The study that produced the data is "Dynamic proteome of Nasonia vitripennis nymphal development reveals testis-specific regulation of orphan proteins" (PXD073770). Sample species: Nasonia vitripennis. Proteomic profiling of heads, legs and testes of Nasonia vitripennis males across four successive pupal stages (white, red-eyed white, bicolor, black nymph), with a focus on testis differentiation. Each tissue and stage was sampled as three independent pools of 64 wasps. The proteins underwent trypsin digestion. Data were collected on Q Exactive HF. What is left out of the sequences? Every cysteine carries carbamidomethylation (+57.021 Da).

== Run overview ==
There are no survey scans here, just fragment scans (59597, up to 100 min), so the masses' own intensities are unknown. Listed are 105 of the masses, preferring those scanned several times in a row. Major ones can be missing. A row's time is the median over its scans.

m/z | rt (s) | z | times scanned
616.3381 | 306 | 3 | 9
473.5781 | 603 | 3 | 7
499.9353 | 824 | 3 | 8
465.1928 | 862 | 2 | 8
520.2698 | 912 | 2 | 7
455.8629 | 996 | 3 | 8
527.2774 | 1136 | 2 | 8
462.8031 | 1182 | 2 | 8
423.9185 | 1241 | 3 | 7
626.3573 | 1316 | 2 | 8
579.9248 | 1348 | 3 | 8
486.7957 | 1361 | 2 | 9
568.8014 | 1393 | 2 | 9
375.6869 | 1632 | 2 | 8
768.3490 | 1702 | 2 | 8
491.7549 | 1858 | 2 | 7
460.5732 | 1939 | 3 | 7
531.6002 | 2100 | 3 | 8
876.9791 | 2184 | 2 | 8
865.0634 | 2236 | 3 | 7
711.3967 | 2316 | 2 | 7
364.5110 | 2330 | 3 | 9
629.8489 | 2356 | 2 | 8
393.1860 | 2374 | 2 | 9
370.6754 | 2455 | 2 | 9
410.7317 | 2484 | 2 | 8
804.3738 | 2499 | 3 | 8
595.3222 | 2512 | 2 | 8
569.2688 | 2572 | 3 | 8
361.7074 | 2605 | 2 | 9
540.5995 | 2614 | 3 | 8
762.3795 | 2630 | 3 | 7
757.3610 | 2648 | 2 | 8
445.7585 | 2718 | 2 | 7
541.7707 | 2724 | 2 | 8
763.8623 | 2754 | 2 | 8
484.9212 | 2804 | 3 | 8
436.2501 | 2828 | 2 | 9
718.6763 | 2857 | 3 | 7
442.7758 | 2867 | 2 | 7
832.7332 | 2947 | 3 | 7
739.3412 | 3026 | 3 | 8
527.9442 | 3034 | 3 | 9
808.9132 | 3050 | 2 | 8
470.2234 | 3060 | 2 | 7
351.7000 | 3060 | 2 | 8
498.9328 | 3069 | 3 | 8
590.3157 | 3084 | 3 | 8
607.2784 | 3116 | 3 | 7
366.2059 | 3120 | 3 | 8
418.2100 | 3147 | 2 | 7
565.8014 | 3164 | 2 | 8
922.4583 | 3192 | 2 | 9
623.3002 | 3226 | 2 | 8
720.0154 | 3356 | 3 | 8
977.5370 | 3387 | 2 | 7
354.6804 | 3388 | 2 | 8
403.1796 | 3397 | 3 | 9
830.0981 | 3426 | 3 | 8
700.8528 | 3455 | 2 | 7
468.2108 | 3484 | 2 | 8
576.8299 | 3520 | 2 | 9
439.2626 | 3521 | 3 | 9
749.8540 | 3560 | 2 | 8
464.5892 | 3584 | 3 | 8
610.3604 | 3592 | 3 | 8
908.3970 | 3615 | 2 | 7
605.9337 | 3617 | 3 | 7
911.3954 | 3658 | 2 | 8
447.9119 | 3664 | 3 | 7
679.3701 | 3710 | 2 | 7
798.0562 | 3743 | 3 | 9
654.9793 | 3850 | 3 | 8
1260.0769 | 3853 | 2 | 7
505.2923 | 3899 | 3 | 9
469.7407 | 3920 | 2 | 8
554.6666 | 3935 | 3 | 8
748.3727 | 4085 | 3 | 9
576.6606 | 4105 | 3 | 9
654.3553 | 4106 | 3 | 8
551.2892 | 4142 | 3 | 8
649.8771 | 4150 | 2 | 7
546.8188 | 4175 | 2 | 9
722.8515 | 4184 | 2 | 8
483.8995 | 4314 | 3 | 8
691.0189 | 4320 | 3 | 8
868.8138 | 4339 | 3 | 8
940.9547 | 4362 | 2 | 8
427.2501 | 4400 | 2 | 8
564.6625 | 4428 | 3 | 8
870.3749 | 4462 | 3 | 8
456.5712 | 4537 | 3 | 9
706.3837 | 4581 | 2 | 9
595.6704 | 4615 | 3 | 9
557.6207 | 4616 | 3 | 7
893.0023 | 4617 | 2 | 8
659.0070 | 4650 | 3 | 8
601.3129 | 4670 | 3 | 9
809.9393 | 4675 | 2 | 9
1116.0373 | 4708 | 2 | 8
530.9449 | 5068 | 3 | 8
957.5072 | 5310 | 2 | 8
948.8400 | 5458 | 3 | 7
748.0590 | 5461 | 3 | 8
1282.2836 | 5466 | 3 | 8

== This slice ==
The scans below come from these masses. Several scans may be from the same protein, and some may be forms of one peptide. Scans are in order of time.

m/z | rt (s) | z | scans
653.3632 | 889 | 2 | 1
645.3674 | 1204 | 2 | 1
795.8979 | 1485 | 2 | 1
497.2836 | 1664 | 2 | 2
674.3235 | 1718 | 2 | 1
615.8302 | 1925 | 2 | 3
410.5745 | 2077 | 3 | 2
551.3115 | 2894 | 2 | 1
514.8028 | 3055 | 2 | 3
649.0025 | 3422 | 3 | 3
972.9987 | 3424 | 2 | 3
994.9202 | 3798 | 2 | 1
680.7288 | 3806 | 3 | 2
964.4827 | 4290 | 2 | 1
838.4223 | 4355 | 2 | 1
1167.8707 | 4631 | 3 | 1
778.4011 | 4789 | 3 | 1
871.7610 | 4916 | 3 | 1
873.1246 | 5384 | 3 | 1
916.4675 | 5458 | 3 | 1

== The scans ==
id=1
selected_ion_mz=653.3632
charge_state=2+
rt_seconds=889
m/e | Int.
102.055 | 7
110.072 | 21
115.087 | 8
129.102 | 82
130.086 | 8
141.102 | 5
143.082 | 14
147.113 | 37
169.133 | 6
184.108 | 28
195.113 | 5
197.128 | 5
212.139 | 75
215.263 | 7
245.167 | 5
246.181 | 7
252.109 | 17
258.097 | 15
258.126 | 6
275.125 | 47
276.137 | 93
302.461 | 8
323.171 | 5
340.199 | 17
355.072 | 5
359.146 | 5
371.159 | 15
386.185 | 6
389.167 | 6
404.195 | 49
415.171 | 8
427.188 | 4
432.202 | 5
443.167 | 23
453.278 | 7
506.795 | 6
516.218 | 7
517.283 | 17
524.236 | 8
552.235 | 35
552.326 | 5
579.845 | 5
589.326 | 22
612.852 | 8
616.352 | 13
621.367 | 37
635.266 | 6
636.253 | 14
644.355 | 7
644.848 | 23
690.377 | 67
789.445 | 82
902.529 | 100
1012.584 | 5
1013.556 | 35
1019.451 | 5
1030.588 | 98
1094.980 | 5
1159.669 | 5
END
Peak annotations: 902.53: y8, 1030.59: y9, 276.14: b2, 129.10: y1-H2O, 789.45: y7, 212.14: b2-CH4SO, 690.38: y6, 404.20: b3, 147.11: y1, 621.37: precursor-CH4SO^2, 1013.56: y9-NH3, 644.85: precursor-NH3^2, 589.33: y5, 340.20: b3-CH4SO, 517.28: b4, 616.35: b5, 130.09: y1-NH3, 453.28: b4-CH4SO, 246.18: y2, 644.36: precursor-H2O^2, 258.13: b2-H2O, 386.19: b3-H2O, 506.80: y9-H2O^2, 1012.58: y9-H2O, 579.85: y10^2
Leading candidate: M[+15.9949]KQIVTNQTVK
Certainty: near certain
Could also be: none in contention

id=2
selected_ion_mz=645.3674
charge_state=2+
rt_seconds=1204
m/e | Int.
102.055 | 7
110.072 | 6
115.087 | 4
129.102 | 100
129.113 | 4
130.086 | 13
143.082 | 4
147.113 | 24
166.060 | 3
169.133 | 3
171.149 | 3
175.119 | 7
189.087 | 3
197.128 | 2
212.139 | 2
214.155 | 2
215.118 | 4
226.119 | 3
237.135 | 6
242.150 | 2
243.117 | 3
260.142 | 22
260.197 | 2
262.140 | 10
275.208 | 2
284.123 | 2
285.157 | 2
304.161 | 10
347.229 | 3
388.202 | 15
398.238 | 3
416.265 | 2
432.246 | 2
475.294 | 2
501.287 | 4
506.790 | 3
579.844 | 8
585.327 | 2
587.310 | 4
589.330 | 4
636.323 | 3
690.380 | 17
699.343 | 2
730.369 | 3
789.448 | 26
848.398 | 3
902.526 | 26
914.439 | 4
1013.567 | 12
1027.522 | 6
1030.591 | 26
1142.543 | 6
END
Relative to scan 1, the neutral mass is about 15.99 Da lighter. Recurring here: scan 1's y1, y5, y6, y7, y8, y9 and y10^2. Moved by the same mass: that scan's b2 to 260.14, b3 to 388.20, b4 to 501.29.
Peak annotations: 129.10: y1-H2O, 902.53: y8, 1030.59: y9, 789.45: y7, 147.11: y1, 260.14: b2, 690.38: y6, 388.20: b3, 130.09: y1-NH3, 1013.57: y9-NH3, 579.84: y10^2, 1027.52: b9-NH3, 501.29: b4, 589.33: y5, 347.23: y3, 506.79: y9-H2O^2, 243.12: b2-NH3, 242.15: int. QI, 214.16: int. QI-CO
Leading candidate: MKQIVTNQTVK
Certainty: near certain
Could also be: none in contention

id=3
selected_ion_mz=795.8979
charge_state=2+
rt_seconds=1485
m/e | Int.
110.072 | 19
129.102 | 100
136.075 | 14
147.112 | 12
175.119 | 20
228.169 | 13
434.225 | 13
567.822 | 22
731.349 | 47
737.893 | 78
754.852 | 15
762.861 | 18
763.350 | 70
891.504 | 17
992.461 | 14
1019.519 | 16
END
Peak annotations: none
Leading candidate: unidentified

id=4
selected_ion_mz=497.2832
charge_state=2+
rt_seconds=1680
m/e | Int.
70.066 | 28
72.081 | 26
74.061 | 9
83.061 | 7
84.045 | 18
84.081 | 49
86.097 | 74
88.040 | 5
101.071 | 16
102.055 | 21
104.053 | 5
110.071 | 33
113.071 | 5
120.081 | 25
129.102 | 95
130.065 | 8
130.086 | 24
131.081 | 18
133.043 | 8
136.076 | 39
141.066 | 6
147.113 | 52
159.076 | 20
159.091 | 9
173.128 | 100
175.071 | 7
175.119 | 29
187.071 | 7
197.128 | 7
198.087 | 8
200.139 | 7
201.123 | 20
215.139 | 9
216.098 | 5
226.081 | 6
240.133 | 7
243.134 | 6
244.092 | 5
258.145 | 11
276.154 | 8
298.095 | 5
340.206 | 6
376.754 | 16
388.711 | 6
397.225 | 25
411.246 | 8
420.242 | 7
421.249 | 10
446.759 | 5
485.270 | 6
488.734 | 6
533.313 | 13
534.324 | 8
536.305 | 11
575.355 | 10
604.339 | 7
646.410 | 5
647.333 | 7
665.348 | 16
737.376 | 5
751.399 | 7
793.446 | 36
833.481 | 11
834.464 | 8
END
Peak annotations: 173.13: a2, 129.10: y1-H2O, 86.10: immonium L/I, 147.11: y1, 84.08: immonium K-NH3, 793.45: y6, 72.08: immonium V, 120.08: immonium F, 397.23: y6^2, 130.09: y1-NH3, 102.06: immonium E, 201.12: b2, 84.05: immonium E-H2O, 665.35: y5, 258.15: y2-H2O, 536.31: y4, 74.06: a1, 215.14: int. LE-CO, 276.15: y2, 647.33: y5-H2O, 388.71: y6-NH3^2, 243.13: int. LE, 446.76: y7^2
Leading candidate: TVKEFLEK
Certainty: near certain
Could also be: none in contention

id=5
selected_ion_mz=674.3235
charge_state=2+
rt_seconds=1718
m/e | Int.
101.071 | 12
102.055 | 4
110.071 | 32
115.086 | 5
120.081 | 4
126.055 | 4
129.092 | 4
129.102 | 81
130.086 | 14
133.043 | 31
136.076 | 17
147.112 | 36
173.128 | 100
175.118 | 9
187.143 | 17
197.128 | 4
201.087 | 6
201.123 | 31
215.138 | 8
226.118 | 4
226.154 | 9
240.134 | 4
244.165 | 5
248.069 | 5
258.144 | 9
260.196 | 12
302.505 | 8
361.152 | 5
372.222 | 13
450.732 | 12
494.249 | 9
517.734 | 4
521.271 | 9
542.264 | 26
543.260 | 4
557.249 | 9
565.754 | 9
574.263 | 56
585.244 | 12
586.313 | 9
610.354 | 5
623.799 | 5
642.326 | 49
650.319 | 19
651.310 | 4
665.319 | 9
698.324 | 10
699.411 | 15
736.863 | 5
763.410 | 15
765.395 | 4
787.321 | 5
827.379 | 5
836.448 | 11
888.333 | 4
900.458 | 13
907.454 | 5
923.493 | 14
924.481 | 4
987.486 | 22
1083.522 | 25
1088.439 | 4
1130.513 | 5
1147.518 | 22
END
Peak annotations: 173.13: a2, 129.10: y1-H2O, 574.26: y9^2, 642.33: precursor-CH4SO^2, 147.11: y1, 110.07: immonium H, 201.12: b2, 133.04: immonium C(cam), 542.26: y9-CH4SO^2, 1083.52: y9-CH4SO, 1147.52: y9, 987.49: y8, 650.32: y5, 923.49: y8-CH4SO, 130.09: y1-NH3, 900.46: y7, 585.24: b5, 450.73: y7^2, 260.20: y2, 698.32: b6, 665.32: precursor-H2O^2, 494.25: y8^2, 557.25: a5, 565.75: y9-NH3^2, 521.27: y4, 361.15: b3, 623.80: y10^2, 248.07: int. CS, 1088.44: b9, 102.06: immonium E
Leading candidate: TVCSHIENM[+15.9949]LK
Certainty: near certain
Could also be: none in contention

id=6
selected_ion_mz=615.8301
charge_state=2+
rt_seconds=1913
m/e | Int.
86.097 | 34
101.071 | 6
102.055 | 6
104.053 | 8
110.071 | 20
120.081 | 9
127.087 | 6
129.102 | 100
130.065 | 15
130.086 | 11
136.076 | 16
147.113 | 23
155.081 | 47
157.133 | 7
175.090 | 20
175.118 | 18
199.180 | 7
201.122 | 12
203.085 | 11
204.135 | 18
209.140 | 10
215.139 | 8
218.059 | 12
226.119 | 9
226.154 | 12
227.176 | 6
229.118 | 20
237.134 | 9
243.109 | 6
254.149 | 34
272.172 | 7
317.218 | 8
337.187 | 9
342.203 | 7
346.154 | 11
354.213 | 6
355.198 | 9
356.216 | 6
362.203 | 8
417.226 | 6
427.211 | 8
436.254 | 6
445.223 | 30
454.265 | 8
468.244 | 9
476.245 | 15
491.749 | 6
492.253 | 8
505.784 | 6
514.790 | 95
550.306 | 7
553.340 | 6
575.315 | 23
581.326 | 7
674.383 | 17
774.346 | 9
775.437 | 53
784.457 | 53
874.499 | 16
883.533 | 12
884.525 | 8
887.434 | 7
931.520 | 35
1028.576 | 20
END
Peak annotations: 129.10: y1-H2O, 514.79: y10^2, 775.44: y7, 931.52: y9, 254.15: int. PGV, 575.32: y5, 147.11: y1, 1028.58: y10, 175.09: a2, 674.38: y6, 874.50: y8, 476.25: y4, 203.09: b2, 130.09: y1-NH3, 226.12: int. APG, 355.20: int. PGVT, 104.05: immonium M, 454.27: int. PGVTV, 362.20: y3, 550.31: y11^2, 505.78: y10-H2O^2, 101.07: immonium Q
Leading candidate: MAPGVTVVNSQK
Certainty: near certain
Could also be: none in contention

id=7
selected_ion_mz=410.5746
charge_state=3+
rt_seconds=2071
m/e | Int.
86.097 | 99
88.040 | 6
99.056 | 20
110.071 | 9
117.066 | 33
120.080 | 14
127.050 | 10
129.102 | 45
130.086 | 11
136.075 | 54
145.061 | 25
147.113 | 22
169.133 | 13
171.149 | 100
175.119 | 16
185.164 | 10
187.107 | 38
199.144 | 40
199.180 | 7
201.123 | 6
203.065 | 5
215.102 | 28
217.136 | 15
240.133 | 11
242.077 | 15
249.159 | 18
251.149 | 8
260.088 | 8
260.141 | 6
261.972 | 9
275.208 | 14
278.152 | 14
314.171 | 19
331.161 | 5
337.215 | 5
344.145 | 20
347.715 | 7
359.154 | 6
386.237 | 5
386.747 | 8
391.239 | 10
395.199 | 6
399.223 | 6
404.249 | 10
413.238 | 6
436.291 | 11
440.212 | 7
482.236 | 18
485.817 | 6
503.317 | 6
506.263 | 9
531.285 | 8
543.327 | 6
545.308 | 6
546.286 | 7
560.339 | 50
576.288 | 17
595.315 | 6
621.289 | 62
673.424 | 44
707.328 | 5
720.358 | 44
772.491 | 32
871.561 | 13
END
Peak annotations: 86.10: immonium L/I, 560.34: y5, 129.10: y1-H2O, 673.42: y6, 117.07: a2, 772.49: y7, 145.06: b2, 147.11: y1, 314.17: int. DVV, 242.08: b3-H2O, 275.21: y2, 871.56: y8, 130.09: y1-NH3, 404.25: y3, 127.05: b2-H2O, 260.09: b3, 386.75: y7^2, 440.21: b5-H2O, 88.04: immonium D, 413.24: int. DVVV, 485.82: y9^2, 503.32: y4, 359.15: b4, 543.33: y10^2, 399.22: int. LGVE, 386.24: y3-H2O, 337.22: y6^2, 331.16: a4
Leading candidate: GSDVVVLGVEKK
Certainty: near certain
Could also be: none in contention

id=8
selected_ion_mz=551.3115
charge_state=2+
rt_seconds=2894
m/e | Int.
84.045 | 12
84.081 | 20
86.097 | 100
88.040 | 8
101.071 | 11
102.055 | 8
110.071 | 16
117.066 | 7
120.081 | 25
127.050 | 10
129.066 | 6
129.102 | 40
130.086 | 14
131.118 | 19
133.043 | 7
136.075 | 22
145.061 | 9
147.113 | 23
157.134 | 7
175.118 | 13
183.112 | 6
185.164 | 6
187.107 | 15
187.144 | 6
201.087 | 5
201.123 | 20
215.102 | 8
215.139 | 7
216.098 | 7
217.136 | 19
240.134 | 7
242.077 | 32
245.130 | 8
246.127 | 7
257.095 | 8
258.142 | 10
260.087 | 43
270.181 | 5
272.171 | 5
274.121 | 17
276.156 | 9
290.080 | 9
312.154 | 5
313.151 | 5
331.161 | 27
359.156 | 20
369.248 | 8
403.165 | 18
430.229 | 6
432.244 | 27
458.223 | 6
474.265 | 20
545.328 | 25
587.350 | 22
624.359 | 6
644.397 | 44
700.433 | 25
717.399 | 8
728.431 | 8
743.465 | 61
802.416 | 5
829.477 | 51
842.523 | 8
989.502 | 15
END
Compared with scan 7, the neutral mass is about 128.09 Da lighter. The peaks in common include scan 7's b2, b3, b4 and y1. Moved by the same mass: that scan's y3 to 276.16 (y2 here), y5 to 432.24 (y4 here), y6 to 545.33 (y5 here), y7 to 644.40 (y6 here), y8 to 743.47 (y7 here).
Peak annotations: 86.10: immonium L/I, 743.47: y7, 644.40: y6, 260.09: b3, 129.10: y1-H2O, 242.08: b3-H2O, 432.24: y4, 331.16: a4, 545.33: y5, 147.11: y1, 359.16: b4, 84.08: immonium K-NH3, 187.11: int. DV-CO, 130.09: y1-NH3, 84.05: immonium E-H2O, 127.05: b2-H2O, 258.14: y2-H2O, 276.16: y2, 145.06: b2, 102.06: immonium E, 88.04: immonium D, 369.25: int. VVLG, 215.10: int. DV, 117.07: a2, 458.22: b5, 430.23: a5, 270.18: int. VLG
Leading candidate: GSDVVVLGVEK
Certainty: near certain
Could also be: none in contention
Apparently also in the isolation window: ICELLTTPR [z=2] - 175.12: y1, 272.17: y2, 274.12: b2, 403.17: b3, 474.27: y4, 587.35: y5, 700.43: y6, 829.48: y7, 989.50: y8

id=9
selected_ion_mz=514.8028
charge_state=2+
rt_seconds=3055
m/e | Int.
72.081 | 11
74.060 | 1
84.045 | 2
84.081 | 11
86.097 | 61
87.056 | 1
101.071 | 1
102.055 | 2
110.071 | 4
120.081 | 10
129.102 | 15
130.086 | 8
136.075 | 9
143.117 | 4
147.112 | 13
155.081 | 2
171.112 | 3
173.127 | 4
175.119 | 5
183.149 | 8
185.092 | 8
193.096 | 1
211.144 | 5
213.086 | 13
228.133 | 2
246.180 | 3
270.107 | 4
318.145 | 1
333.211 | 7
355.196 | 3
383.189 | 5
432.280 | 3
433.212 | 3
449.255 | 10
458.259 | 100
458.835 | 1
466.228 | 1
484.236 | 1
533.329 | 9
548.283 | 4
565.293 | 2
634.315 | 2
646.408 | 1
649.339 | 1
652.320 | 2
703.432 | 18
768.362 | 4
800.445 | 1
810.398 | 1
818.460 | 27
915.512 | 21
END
Peak annotations: 458.26: y9^2, 86.10: immonium L/I, 818.46: y8, 915.51: y9, 703.43: y7, 129.10: y1-H2O, 213.09: int. PD, 147.11: y1, 72.08: immonium V, 84.08: immonium K-NH3, 449.26: y9-H2O^2, 533.33: y5, 183.15: a2, 130.09: y1-NH3, 185.09: int. PD-CO, 333.21: y3, 211.14: b2, 383.19: b4, 270.11: int. PDG, 143.12: int. GL-CO, 246.18: y2, 355.20: a4, 171.11: int. GL, 432.28: y4, 646.41: y6, 484.24: int. PDGLT, 74.06: immonium T, 800.45: y8-H2O
Leading candidate: IPDGLTVSVK
Certainty: near certain
Could also be: none in contention

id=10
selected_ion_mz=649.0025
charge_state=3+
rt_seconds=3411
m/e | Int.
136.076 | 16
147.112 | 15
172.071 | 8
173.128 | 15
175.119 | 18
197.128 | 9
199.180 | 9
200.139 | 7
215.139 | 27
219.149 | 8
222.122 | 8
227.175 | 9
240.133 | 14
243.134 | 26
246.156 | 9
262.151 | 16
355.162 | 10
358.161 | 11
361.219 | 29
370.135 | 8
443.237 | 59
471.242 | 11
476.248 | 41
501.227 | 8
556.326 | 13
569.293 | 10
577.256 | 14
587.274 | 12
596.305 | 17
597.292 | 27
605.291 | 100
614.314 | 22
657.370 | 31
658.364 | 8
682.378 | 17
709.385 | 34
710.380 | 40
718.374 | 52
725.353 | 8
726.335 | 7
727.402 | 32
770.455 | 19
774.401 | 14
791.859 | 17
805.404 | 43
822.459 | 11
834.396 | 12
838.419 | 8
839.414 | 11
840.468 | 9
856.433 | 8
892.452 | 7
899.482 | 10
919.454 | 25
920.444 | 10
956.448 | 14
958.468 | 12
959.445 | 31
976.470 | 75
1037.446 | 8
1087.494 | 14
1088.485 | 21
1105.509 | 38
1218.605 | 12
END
Peak annotations: 605.29: y5, 976.47: y9, 718.37: y6, 805.40: y7, 476.25: y4, 710.38: b6-NH3, 1105.51: y10, 709.39: b6-H2O, 727.40: b6, 959.45: y9-NH3, 361.22: y3, 215.14: int. EL-CO, 597.29: b5-NH3, 243.13: int. EL, 919.45: y8, 614.31: b5, 1088.49: y10-NH3, 175.12: y1, 596.31: b5-H2O, 262.15: y2, 1087.49: y10-H2O, 240.13: b2-NH3, 958.47: y9-H2O, 1218.61: y11, 587.27: y5-H2O, 358.16: int. DEL, 471.24: int. DELI, 822.46: b7-H2O, 355.16: b3-NH3, 199.18: int. LI-CO, 227.18: int. LI, 501.23: b4, 172.07: int. GN
Leading candidate: QKDELILEGNSLEDVSR
Certainty: near certain
Could also be: none in contention

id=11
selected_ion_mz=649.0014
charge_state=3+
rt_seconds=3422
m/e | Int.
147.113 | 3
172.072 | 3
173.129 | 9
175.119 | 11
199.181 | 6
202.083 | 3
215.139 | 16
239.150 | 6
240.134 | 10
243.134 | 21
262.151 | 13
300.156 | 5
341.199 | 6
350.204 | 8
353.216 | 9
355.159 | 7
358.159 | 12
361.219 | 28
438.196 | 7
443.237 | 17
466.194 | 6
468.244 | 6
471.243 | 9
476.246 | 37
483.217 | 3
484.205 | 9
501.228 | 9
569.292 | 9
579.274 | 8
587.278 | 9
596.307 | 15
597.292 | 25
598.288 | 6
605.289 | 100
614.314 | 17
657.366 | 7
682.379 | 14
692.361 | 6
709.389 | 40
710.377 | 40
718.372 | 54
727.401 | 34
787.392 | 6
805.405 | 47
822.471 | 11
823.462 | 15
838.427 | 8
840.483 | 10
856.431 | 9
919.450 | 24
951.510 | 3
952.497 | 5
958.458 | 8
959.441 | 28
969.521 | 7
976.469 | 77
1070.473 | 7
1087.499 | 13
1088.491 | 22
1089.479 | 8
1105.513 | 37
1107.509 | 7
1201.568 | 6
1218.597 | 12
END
The same precursor as scan 10 and at about the same time. The peaks in common include scan 10's y4, y5, y6, y7, y8, y9, y10 and y11.
Peak annotations: 605.29: y5, 976.47: y9, 718.37: y6, 805.41: y7, 709.39: b6-H2O, 710.38: b6-NH3, 1105.51: y10, 476.25: y4, 727.40: b6, 959.44: y9-NH3, 361.22: y3, 597.29: b5-NH3, 919.45: y8, 1088.49: y10-NH3, 243.13: int. EL, 614.31: b5, 215.14: int. EL-CO, 596.31: b5-H2O, 823.46: b7-NH3, 1087.50: y10-H2O, 262.15: y2, 358.16: int. DEL, 1218.60: y11, 175.12: y1, 822.47: b7-H2O, 840.48: b7, 240.13: b2-NH3, 587.28: y5-H2O, 471.24: int. DELI, 501.23: b4, 484.21: b4-NH3, 958.46: y9-H2O, 969.52: b8, 355.16: b3-NH3, 1201.57: y11-NH3, 239.15: b2-H2O, 952.50: b8-NH3, 300.16: int. LEG, 202.08: int. NS, 951.51: b8-H2O, 172.07: int. GN, 483.22: b4-H2O
Leading candidate: QKDELILEGNSLEDVSR
Certainty: near certain
Could also be: none in contention

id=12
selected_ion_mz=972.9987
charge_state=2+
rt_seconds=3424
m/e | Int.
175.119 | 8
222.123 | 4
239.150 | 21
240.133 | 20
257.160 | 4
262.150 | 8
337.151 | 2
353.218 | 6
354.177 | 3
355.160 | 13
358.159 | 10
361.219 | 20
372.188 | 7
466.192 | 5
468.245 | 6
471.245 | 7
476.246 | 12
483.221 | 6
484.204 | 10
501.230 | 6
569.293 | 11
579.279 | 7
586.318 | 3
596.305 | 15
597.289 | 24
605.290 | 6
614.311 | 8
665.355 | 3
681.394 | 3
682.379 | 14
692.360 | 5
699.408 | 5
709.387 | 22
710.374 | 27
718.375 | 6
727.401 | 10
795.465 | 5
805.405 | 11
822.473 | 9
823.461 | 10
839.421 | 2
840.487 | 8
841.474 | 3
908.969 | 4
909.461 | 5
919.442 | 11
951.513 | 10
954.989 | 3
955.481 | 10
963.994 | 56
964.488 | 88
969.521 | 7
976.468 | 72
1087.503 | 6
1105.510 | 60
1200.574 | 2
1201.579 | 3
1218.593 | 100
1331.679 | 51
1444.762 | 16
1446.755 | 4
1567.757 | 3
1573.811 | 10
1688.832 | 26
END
Same neutral mass as scan 11, at another charge and at about the same time. The peaks in common include that scan's y4, y5, y6, y7, y8, y9, y10 and y11.
Peak annotations: 1218.59: y11, 964.49: precursor-NH3^2, 976.47: y9, 1105.51: y10, 963.99: precursor-H2O^2, 1331.68: y12, 710.37: b6-NH3, 1688.83: y15, 597.29: b5-NH3, 709.39: b6-H2O, 239.15: b2-H2O, 361.22: y3, 240.13: b2-NH3, 1444.76: y13, 596.31: b5-H2O, 355.16: b3-NH3, 476.25: y4, 919.44: y8, 805.41: y7, 1573.81: y14, 727.40: b6, 823.46: b7-NH3, 358.16: int. DEL, 484.20: b4-NH3, 951.51: b8-H2O, 822.47: b7-H2O, 262.15: y2, 175.12: y1, 614.31: b5, 840.49: b7, 969.52: b8, 471.25: int. DELI, 372.19: b3, 718.38: y6, 605.29: y5, 1087.50: y10-H2O, 483.22: b4-H2O, 501.23: b4, 257.16: b2, 908.97: y16^2, 1201.58: y11-NH3, 586.32: a5, 1567.76: b14-NH3, 354.18: b3-H2O, 1200.57: y11-H2O
Leading candidate: QKDELILEGNSLEDVSR
Certainty: near certain
Could also be: none in contention

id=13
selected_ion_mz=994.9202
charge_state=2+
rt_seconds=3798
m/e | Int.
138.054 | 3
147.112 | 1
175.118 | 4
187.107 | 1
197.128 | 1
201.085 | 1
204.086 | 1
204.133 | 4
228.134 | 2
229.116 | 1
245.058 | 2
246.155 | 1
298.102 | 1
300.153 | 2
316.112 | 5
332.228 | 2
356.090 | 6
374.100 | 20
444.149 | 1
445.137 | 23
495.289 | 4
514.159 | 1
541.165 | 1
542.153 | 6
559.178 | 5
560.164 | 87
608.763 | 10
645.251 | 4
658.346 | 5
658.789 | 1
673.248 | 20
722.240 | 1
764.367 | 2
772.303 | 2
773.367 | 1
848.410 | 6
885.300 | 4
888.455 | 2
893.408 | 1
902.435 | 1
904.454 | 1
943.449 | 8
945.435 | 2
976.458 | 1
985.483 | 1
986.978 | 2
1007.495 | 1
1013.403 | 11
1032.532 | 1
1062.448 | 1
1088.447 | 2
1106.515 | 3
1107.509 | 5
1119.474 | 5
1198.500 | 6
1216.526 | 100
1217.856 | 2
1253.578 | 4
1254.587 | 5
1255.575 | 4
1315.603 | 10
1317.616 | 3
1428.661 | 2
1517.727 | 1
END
Peak annotations: none
Leading candidate: not identified

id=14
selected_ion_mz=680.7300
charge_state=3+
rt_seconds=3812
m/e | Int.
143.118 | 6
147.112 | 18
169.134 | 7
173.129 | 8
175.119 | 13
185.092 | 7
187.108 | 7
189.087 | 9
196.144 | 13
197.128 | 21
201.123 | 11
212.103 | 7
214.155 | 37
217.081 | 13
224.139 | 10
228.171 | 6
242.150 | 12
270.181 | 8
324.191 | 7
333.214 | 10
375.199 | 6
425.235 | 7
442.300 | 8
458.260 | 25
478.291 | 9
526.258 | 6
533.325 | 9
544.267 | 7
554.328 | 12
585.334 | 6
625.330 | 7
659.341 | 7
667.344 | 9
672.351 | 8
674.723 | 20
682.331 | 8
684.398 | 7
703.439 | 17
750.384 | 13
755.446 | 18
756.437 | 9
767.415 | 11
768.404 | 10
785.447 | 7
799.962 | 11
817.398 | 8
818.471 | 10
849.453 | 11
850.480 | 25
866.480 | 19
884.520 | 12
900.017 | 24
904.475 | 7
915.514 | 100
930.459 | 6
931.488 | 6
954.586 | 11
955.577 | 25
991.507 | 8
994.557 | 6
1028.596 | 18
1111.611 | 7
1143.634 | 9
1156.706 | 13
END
Compared with scan 9, this peptide measures about 1011.58 Da heavier. Shared peaks include that scan's y1, y3, y5, y7, y8, y9 and y9^2.
Peak annotations: 915.51: y9, 214.16: a2, 850.48: y16^2, 458.26: y9^2, 900.02: y17^2, 674.72: precursor-H2O^3, 866.48: b8-H2O, 147.11: y1, 1028.60: y10, 703.44: y7, 1156.71: y11, 554.33: b10-H2O^2, 242.15: b2, 201.12: int. VT, 799.96: y15^2, 767.42: b7-H2O, 224.14: b2-H2O, 818.47: y8, 333.21: y3, 533.33: y5, 667.34: b6-NH3, 442.30: int. TVKI, 173.13: int. VT-CO, 187.11: int. VS, 324.19: b3-NH3, 425.24: b4-NH3, 228.17: y2-H2O, 994.56: b9-H2O
Leading candidate: QIVTNQTVKIPDGLTVSVK
Certainty: near certain
Could also be: none in contention

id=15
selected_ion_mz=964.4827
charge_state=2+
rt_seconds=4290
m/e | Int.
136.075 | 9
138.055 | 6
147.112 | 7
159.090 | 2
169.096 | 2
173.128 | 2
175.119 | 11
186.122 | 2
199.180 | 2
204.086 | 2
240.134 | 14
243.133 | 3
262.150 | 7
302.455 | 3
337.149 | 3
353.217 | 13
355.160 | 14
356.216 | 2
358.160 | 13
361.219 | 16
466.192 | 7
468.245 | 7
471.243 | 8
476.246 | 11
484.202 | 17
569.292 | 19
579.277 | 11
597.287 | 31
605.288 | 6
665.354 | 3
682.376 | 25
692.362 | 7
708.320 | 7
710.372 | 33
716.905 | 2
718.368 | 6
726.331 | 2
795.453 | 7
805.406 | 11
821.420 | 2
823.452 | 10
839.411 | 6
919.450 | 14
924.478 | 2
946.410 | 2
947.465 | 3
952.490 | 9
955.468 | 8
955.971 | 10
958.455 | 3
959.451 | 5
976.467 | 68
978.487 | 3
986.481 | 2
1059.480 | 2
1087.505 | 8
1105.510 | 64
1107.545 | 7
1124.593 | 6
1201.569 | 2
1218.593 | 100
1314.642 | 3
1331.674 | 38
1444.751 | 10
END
Against scan 11, this peptide measures about 17.03 Da lighter. Shared peaks include that scan's y4, y5, y6, y7, y8, y9, y10 and y11. Moved by the same mass: that scan's b4 to 484.20, b5 to 597.29, b6 to 710.37, b7 to 823.45, b8 to 952.49.
Peak annotations: 1218.59: y11, 976.47: y9, 1105.51: y10, 1331.67: y12, 710.37: b6, 597.29: b5, 682.38: a6, 569.29: a5, 484.20: b4, 361.22: y3, 240.13: b2, 355.16: b3, 919.45: y8, 358.16: int. DEL, 476.25: y4, 175.12: y1, 579.28: b5-H2O, 805.41: y7, 823.45: b7, 1444.75: y13, 955.97: precursor-NH3^2, 952.49: b8, 471.24: int. DELI, 1087.51: y10-H2O, 955.47: precursor-H2O^2, 466.19: b4-H2O, 262.15: y2, 692.36: b6-H2O, 718.37: y6, 605.29: y5, 1314.64: y12-NH3, 243.13: int. EL, 337.15: b3-H2O, 958.46: y9-H2O, 356.22: int. ELI, 1201.57: y11-NH3
Leading candidate: [-17.0265]-QKDELILEGNSLEDVSR
Certainty: near certain
Could also be: none in contention

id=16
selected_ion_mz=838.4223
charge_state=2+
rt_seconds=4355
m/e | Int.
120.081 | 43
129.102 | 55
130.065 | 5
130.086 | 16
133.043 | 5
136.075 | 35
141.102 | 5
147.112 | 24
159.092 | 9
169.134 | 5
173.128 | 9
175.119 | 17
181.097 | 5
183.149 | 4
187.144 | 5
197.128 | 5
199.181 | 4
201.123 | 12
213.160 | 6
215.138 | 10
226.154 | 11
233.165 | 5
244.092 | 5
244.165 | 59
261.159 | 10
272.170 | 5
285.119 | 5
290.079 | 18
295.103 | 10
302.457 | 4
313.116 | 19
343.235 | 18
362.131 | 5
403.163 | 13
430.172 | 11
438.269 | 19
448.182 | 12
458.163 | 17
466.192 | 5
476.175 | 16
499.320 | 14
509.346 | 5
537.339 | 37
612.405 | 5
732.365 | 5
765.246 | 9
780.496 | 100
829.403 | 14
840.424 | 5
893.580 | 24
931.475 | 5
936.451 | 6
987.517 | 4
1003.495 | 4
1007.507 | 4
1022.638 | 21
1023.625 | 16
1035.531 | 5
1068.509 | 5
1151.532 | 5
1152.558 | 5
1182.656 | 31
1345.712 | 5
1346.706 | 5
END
Peak annotations: 780.50: y8, 244.17: y2, 129.10: y1-H2O, 537.34: int. PALGVV, 136.08: immonium Y, 1182.66: y11, 893.58: y9, 147.11: y1, 1022.64: y10, 438.27: int. PALGV, 313.12: b4-H2O, 343.24: y3, 290.08: int. CE, 476.18: b5-H2O, 130.09: y1-NH3, 499.32: y5, 829.40: precursor-H2O^2, 403.16: int. CEL, 226.15: y2-H2O, 765.25: b7-H2O, 133.04: immonium C(cam), 244.09: b3, 612.41: y6, 1346.71: y12+i, 197.13: int. VP, 1345.71: y12, 169.13: int. VP-CO
Leading candidate: EGGSYCELPALGVVPK
Certainty: near certain
Could also be: none in contention

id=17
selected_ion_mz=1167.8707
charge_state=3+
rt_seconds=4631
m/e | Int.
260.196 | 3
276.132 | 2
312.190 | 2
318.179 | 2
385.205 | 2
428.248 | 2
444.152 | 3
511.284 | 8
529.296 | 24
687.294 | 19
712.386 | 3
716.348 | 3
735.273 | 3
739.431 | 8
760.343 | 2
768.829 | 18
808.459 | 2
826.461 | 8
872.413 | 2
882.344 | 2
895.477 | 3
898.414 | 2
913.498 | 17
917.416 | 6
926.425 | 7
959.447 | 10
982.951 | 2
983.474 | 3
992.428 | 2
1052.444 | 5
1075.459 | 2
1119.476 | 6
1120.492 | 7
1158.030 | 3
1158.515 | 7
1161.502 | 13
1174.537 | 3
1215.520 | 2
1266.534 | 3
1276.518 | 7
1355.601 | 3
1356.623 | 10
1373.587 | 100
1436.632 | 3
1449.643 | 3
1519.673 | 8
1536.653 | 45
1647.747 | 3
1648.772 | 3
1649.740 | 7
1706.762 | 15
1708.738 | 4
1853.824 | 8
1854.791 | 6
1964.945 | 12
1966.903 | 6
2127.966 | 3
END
Peak annotations: 1373.59: y12, 1536.65: y13, 529.30: b5, 687.29: y12^2, 768.83: y13^2, 913.50: b9, 1706.76: y15, 1161.50: y10, 1964.95: b18, 1356.62: b13, 959.45: y8, 739.43: b7, 1853.82: y16, 511.28: b5-H2O, 826.46: b8, 926.43: b17^2, 1649.74: y14, 1276.52: y11, 917.42: b17-H2O^2, 895.48: b9-H2O, 712.39: y6, 2127.97: b19, 260.20: y2, 735.27: int. PGCEYQ, 1647.75: b15, 444.15: int. PGCE, 385.21: int. PLSS, 872.41: y7, 808.46: b8-H2O, 312.19: int. LTP, 318.18: int. FGI, 428.25: b4, 276.13: int. QF
Leading candidate: KADLTPLSSPGCEYQFGIYPDSDSCSTTYIK at M+1
Certainty: near certain
Could also be: none in contention

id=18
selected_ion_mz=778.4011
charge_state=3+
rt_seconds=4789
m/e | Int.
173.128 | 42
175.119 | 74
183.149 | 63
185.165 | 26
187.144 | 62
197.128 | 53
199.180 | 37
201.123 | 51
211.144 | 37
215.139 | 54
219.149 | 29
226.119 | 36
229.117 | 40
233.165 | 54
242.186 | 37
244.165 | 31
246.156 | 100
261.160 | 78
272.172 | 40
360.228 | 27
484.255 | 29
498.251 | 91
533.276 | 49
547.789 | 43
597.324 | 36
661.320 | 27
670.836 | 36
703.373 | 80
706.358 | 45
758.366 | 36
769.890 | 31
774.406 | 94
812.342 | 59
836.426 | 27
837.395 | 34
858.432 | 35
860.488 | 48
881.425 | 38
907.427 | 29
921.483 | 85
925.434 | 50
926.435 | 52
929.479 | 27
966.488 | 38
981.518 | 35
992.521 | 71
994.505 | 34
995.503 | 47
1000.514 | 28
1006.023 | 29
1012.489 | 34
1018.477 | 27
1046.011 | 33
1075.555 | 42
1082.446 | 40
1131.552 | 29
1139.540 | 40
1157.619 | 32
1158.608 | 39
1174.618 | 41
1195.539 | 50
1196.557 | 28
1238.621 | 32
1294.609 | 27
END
Peak annotations: 246.16: y2, 774.41: y8, 498.25: b8^2, 921.48: y9, 703.37: y7, 175.12: y1, 992.52: y10, 533.28: y5, 995.50: b8, 706.36: b12^2, 547.79: b9^2, 1075.56: y11-CH4SO, 1174.62: y12-CH4SO, 1139.54: y11, 242.19: b2, 670.84: b11^2, 597.32: b10^2, 858.43: b7, 1046.01: y19^2, 1238.62: y12
Leading candidate: KICLLDDHVVM[+15.9949]AFAGLTADAR at M+1
Certainty: near certain
Could also be: none in contention

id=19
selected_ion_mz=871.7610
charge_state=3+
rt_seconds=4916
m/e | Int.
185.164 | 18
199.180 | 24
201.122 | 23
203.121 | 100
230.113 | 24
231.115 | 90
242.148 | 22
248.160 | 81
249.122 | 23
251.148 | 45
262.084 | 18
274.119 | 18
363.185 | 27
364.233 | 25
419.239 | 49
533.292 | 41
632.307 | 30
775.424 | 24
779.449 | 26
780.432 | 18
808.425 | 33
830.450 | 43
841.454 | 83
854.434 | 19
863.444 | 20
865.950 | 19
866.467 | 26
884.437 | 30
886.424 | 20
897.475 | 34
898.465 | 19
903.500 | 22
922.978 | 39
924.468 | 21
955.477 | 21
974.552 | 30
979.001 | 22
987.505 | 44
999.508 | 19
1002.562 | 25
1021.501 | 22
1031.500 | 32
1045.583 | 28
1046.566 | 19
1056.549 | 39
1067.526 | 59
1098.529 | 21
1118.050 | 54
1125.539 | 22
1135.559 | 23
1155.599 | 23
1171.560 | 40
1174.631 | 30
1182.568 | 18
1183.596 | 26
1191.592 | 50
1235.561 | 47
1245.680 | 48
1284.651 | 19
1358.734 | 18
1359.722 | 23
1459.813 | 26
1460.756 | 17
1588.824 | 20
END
Peak annotations: none
Leading candidate: unassigned

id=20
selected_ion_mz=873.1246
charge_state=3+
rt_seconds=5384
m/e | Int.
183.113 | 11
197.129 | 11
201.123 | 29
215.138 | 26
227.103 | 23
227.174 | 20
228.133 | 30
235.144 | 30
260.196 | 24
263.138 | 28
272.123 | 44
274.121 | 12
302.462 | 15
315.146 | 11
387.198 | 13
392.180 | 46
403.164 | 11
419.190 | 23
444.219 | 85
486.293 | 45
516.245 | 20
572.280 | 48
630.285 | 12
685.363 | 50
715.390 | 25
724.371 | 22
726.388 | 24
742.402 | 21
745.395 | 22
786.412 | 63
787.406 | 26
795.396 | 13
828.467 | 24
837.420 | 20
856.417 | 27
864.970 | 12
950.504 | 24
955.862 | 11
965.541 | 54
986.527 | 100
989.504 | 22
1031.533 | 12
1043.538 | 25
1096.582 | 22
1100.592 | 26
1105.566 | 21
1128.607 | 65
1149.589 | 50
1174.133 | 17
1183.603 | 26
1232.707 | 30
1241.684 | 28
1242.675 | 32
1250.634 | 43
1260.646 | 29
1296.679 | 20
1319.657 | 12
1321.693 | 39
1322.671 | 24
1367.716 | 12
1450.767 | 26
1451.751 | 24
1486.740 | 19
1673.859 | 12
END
Peak annotations: 986.53: y9, 444.22: y4, 786.41: y7, 685.36: y6, 1149.59: y10, 572.28: y5, 272.12: b3, 1250.63: y11, 1321.69: y12, 228.13: int. LN, 201.12: int. VT, 856.42: y8-NH3, 1450.77: b14-H2O, 1183.60: b11, 215.14: int. TL, 1043.54: y19^2, 726.39: b14-NH3^2, 1451.75: b14-NH3, 419.19: b4, 745.40: b7, 1296.68: b12, 387.20: y3, 1367.72: b13, 197.13: int. TL-H2O, 183.11: int. VT-H2O
Leading candidate: AAEFLNVTVHTLATYLSTLQGPDR
Certainty: near certain
Could also be: none in contention

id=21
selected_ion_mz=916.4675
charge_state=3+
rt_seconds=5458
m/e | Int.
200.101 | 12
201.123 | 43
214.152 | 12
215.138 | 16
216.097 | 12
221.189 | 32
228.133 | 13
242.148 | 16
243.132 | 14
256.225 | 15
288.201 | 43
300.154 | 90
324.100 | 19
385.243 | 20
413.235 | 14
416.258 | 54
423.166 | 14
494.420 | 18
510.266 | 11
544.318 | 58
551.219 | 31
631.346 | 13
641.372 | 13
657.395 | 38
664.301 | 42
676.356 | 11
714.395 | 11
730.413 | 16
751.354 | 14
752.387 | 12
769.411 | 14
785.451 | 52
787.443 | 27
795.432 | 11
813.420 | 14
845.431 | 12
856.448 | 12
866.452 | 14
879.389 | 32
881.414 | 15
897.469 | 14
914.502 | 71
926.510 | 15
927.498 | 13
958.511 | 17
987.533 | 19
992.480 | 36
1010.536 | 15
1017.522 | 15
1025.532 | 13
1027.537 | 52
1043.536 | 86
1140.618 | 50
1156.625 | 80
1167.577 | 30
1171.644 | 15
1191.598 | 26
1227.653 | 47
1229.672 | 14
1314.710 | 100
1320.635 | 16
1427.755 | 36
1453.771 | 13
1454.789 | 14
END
Peak annotations: none
Leading candidate: no confident match
Part of the spectrum fits: YCVQLSQIQAQISALEEQLQQIR [z=3] - 288.20: y2, 324.10: b2, 544.32: y4, 914.50: y7, 992.48: b8, 1156.63: y9, 1314.71: y11

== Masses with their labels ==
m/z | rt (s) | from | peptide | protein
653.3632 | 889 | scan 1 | M[+15.9949]KQIVTNQTVK | Large ribosomal subunit protein uL6 (A0A7M7TBN8)
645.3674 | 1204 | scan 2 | MKQIVTNQTVK | Large ribosomal subunit protein uL6 (A0A7M7TBN8)
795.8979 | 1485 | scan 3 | unknown | -
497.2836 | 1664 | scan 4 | TVKEFLEK | Proteasome subunit alpha type (A0A7M7LJ13)
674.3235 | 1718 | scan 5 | TVCSHIENM[+15.9949]LK | Large ribosomal subunit protein uL6 (A0A7M7TBN8)
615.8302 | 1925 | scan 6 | MAPGVTVVNSQK | Large ribosomal subunit protein uL6 (A0A7M7TBN8)
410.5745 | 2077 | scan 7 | GSDVVVLGVEKK | Proteasome subunit alpha type (A0A7M7LJ13)
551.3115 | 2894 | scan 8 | GSDVVVLGVEK | Proteasome subunit alpha type (A0A7M7LJ13)
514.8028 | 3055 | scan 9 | IPDGLTVSVK | Large ribosomal subunit protein uL6 (A0A7M7TBN8)
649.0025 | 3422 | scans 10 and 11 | QKDELILEGNSLEDVSR | Large ribosomal subunit protein uL6 (A0A7M7TBN8)
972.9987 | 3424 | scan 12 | QKDELILEGNSLEDVSR | Large ribosomal subunit protein uL6 (A0A7M7TBN8)
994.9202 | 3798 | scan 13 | unknown | -
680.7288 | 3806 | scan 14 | QIVTNQTVKIPDGLTVSVK | Large ribosomal subunit protein uL6 (A0A7M7TBN8)
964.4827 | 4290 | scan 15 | [-17.0265]-QKDELILEGNSLEDVSR | Large ribosomal subunit protein uL6 (A0A7M7TBN8)
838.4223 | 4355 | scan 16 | EGGSYCELPALGVVPK | BTB domain-containing protein (A0A7M7J5T8)
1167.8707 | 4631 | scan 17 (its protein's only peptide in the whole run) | KADLTPLSSPGCEYQFGIYPDSDSCSTTYIK at M+1 | Chitin-binding type-2 domain-containing protein (A0A7M6UP44) (rests on one peptide)
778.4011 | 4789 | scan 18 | KICLLDDHVVM[+15.9949]AFAGLTADAR at M+1 | Proteasome subunit alpha type (A0A7M7LJ13)
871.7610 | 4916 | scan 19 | unknown | -
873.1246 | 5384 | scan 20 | AAEFLNVTVHTLATYLSTLQGPDR | BTB domain-containing protein (A0A7M7J5T8)
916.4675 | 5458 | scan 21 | unknown | -

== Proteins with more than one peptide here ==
- Scans 1, 2, 5, 6, 9, 10, 11, 12, 14 and 15: 6 peptides of Large ribosomal subunit protein uL6 (A0A7M7TBN8). These scans cover residues 1-21, 70-80 and 126-154 of its 190 residues.
- Scans 4, 7, 8 and 18: 4 peptides of Proteasome subunit alpha type (100116414, A0A7M7LJ13). These scans cover residues 38-49, 62-82 and 168-175 of its 248 residues.
- Scans 16 and 20: 2 peptides of BTB domain-containing protein (A0A7M7J5T8). These scans cover residues 389-412 and 475-490 of its 602 residues.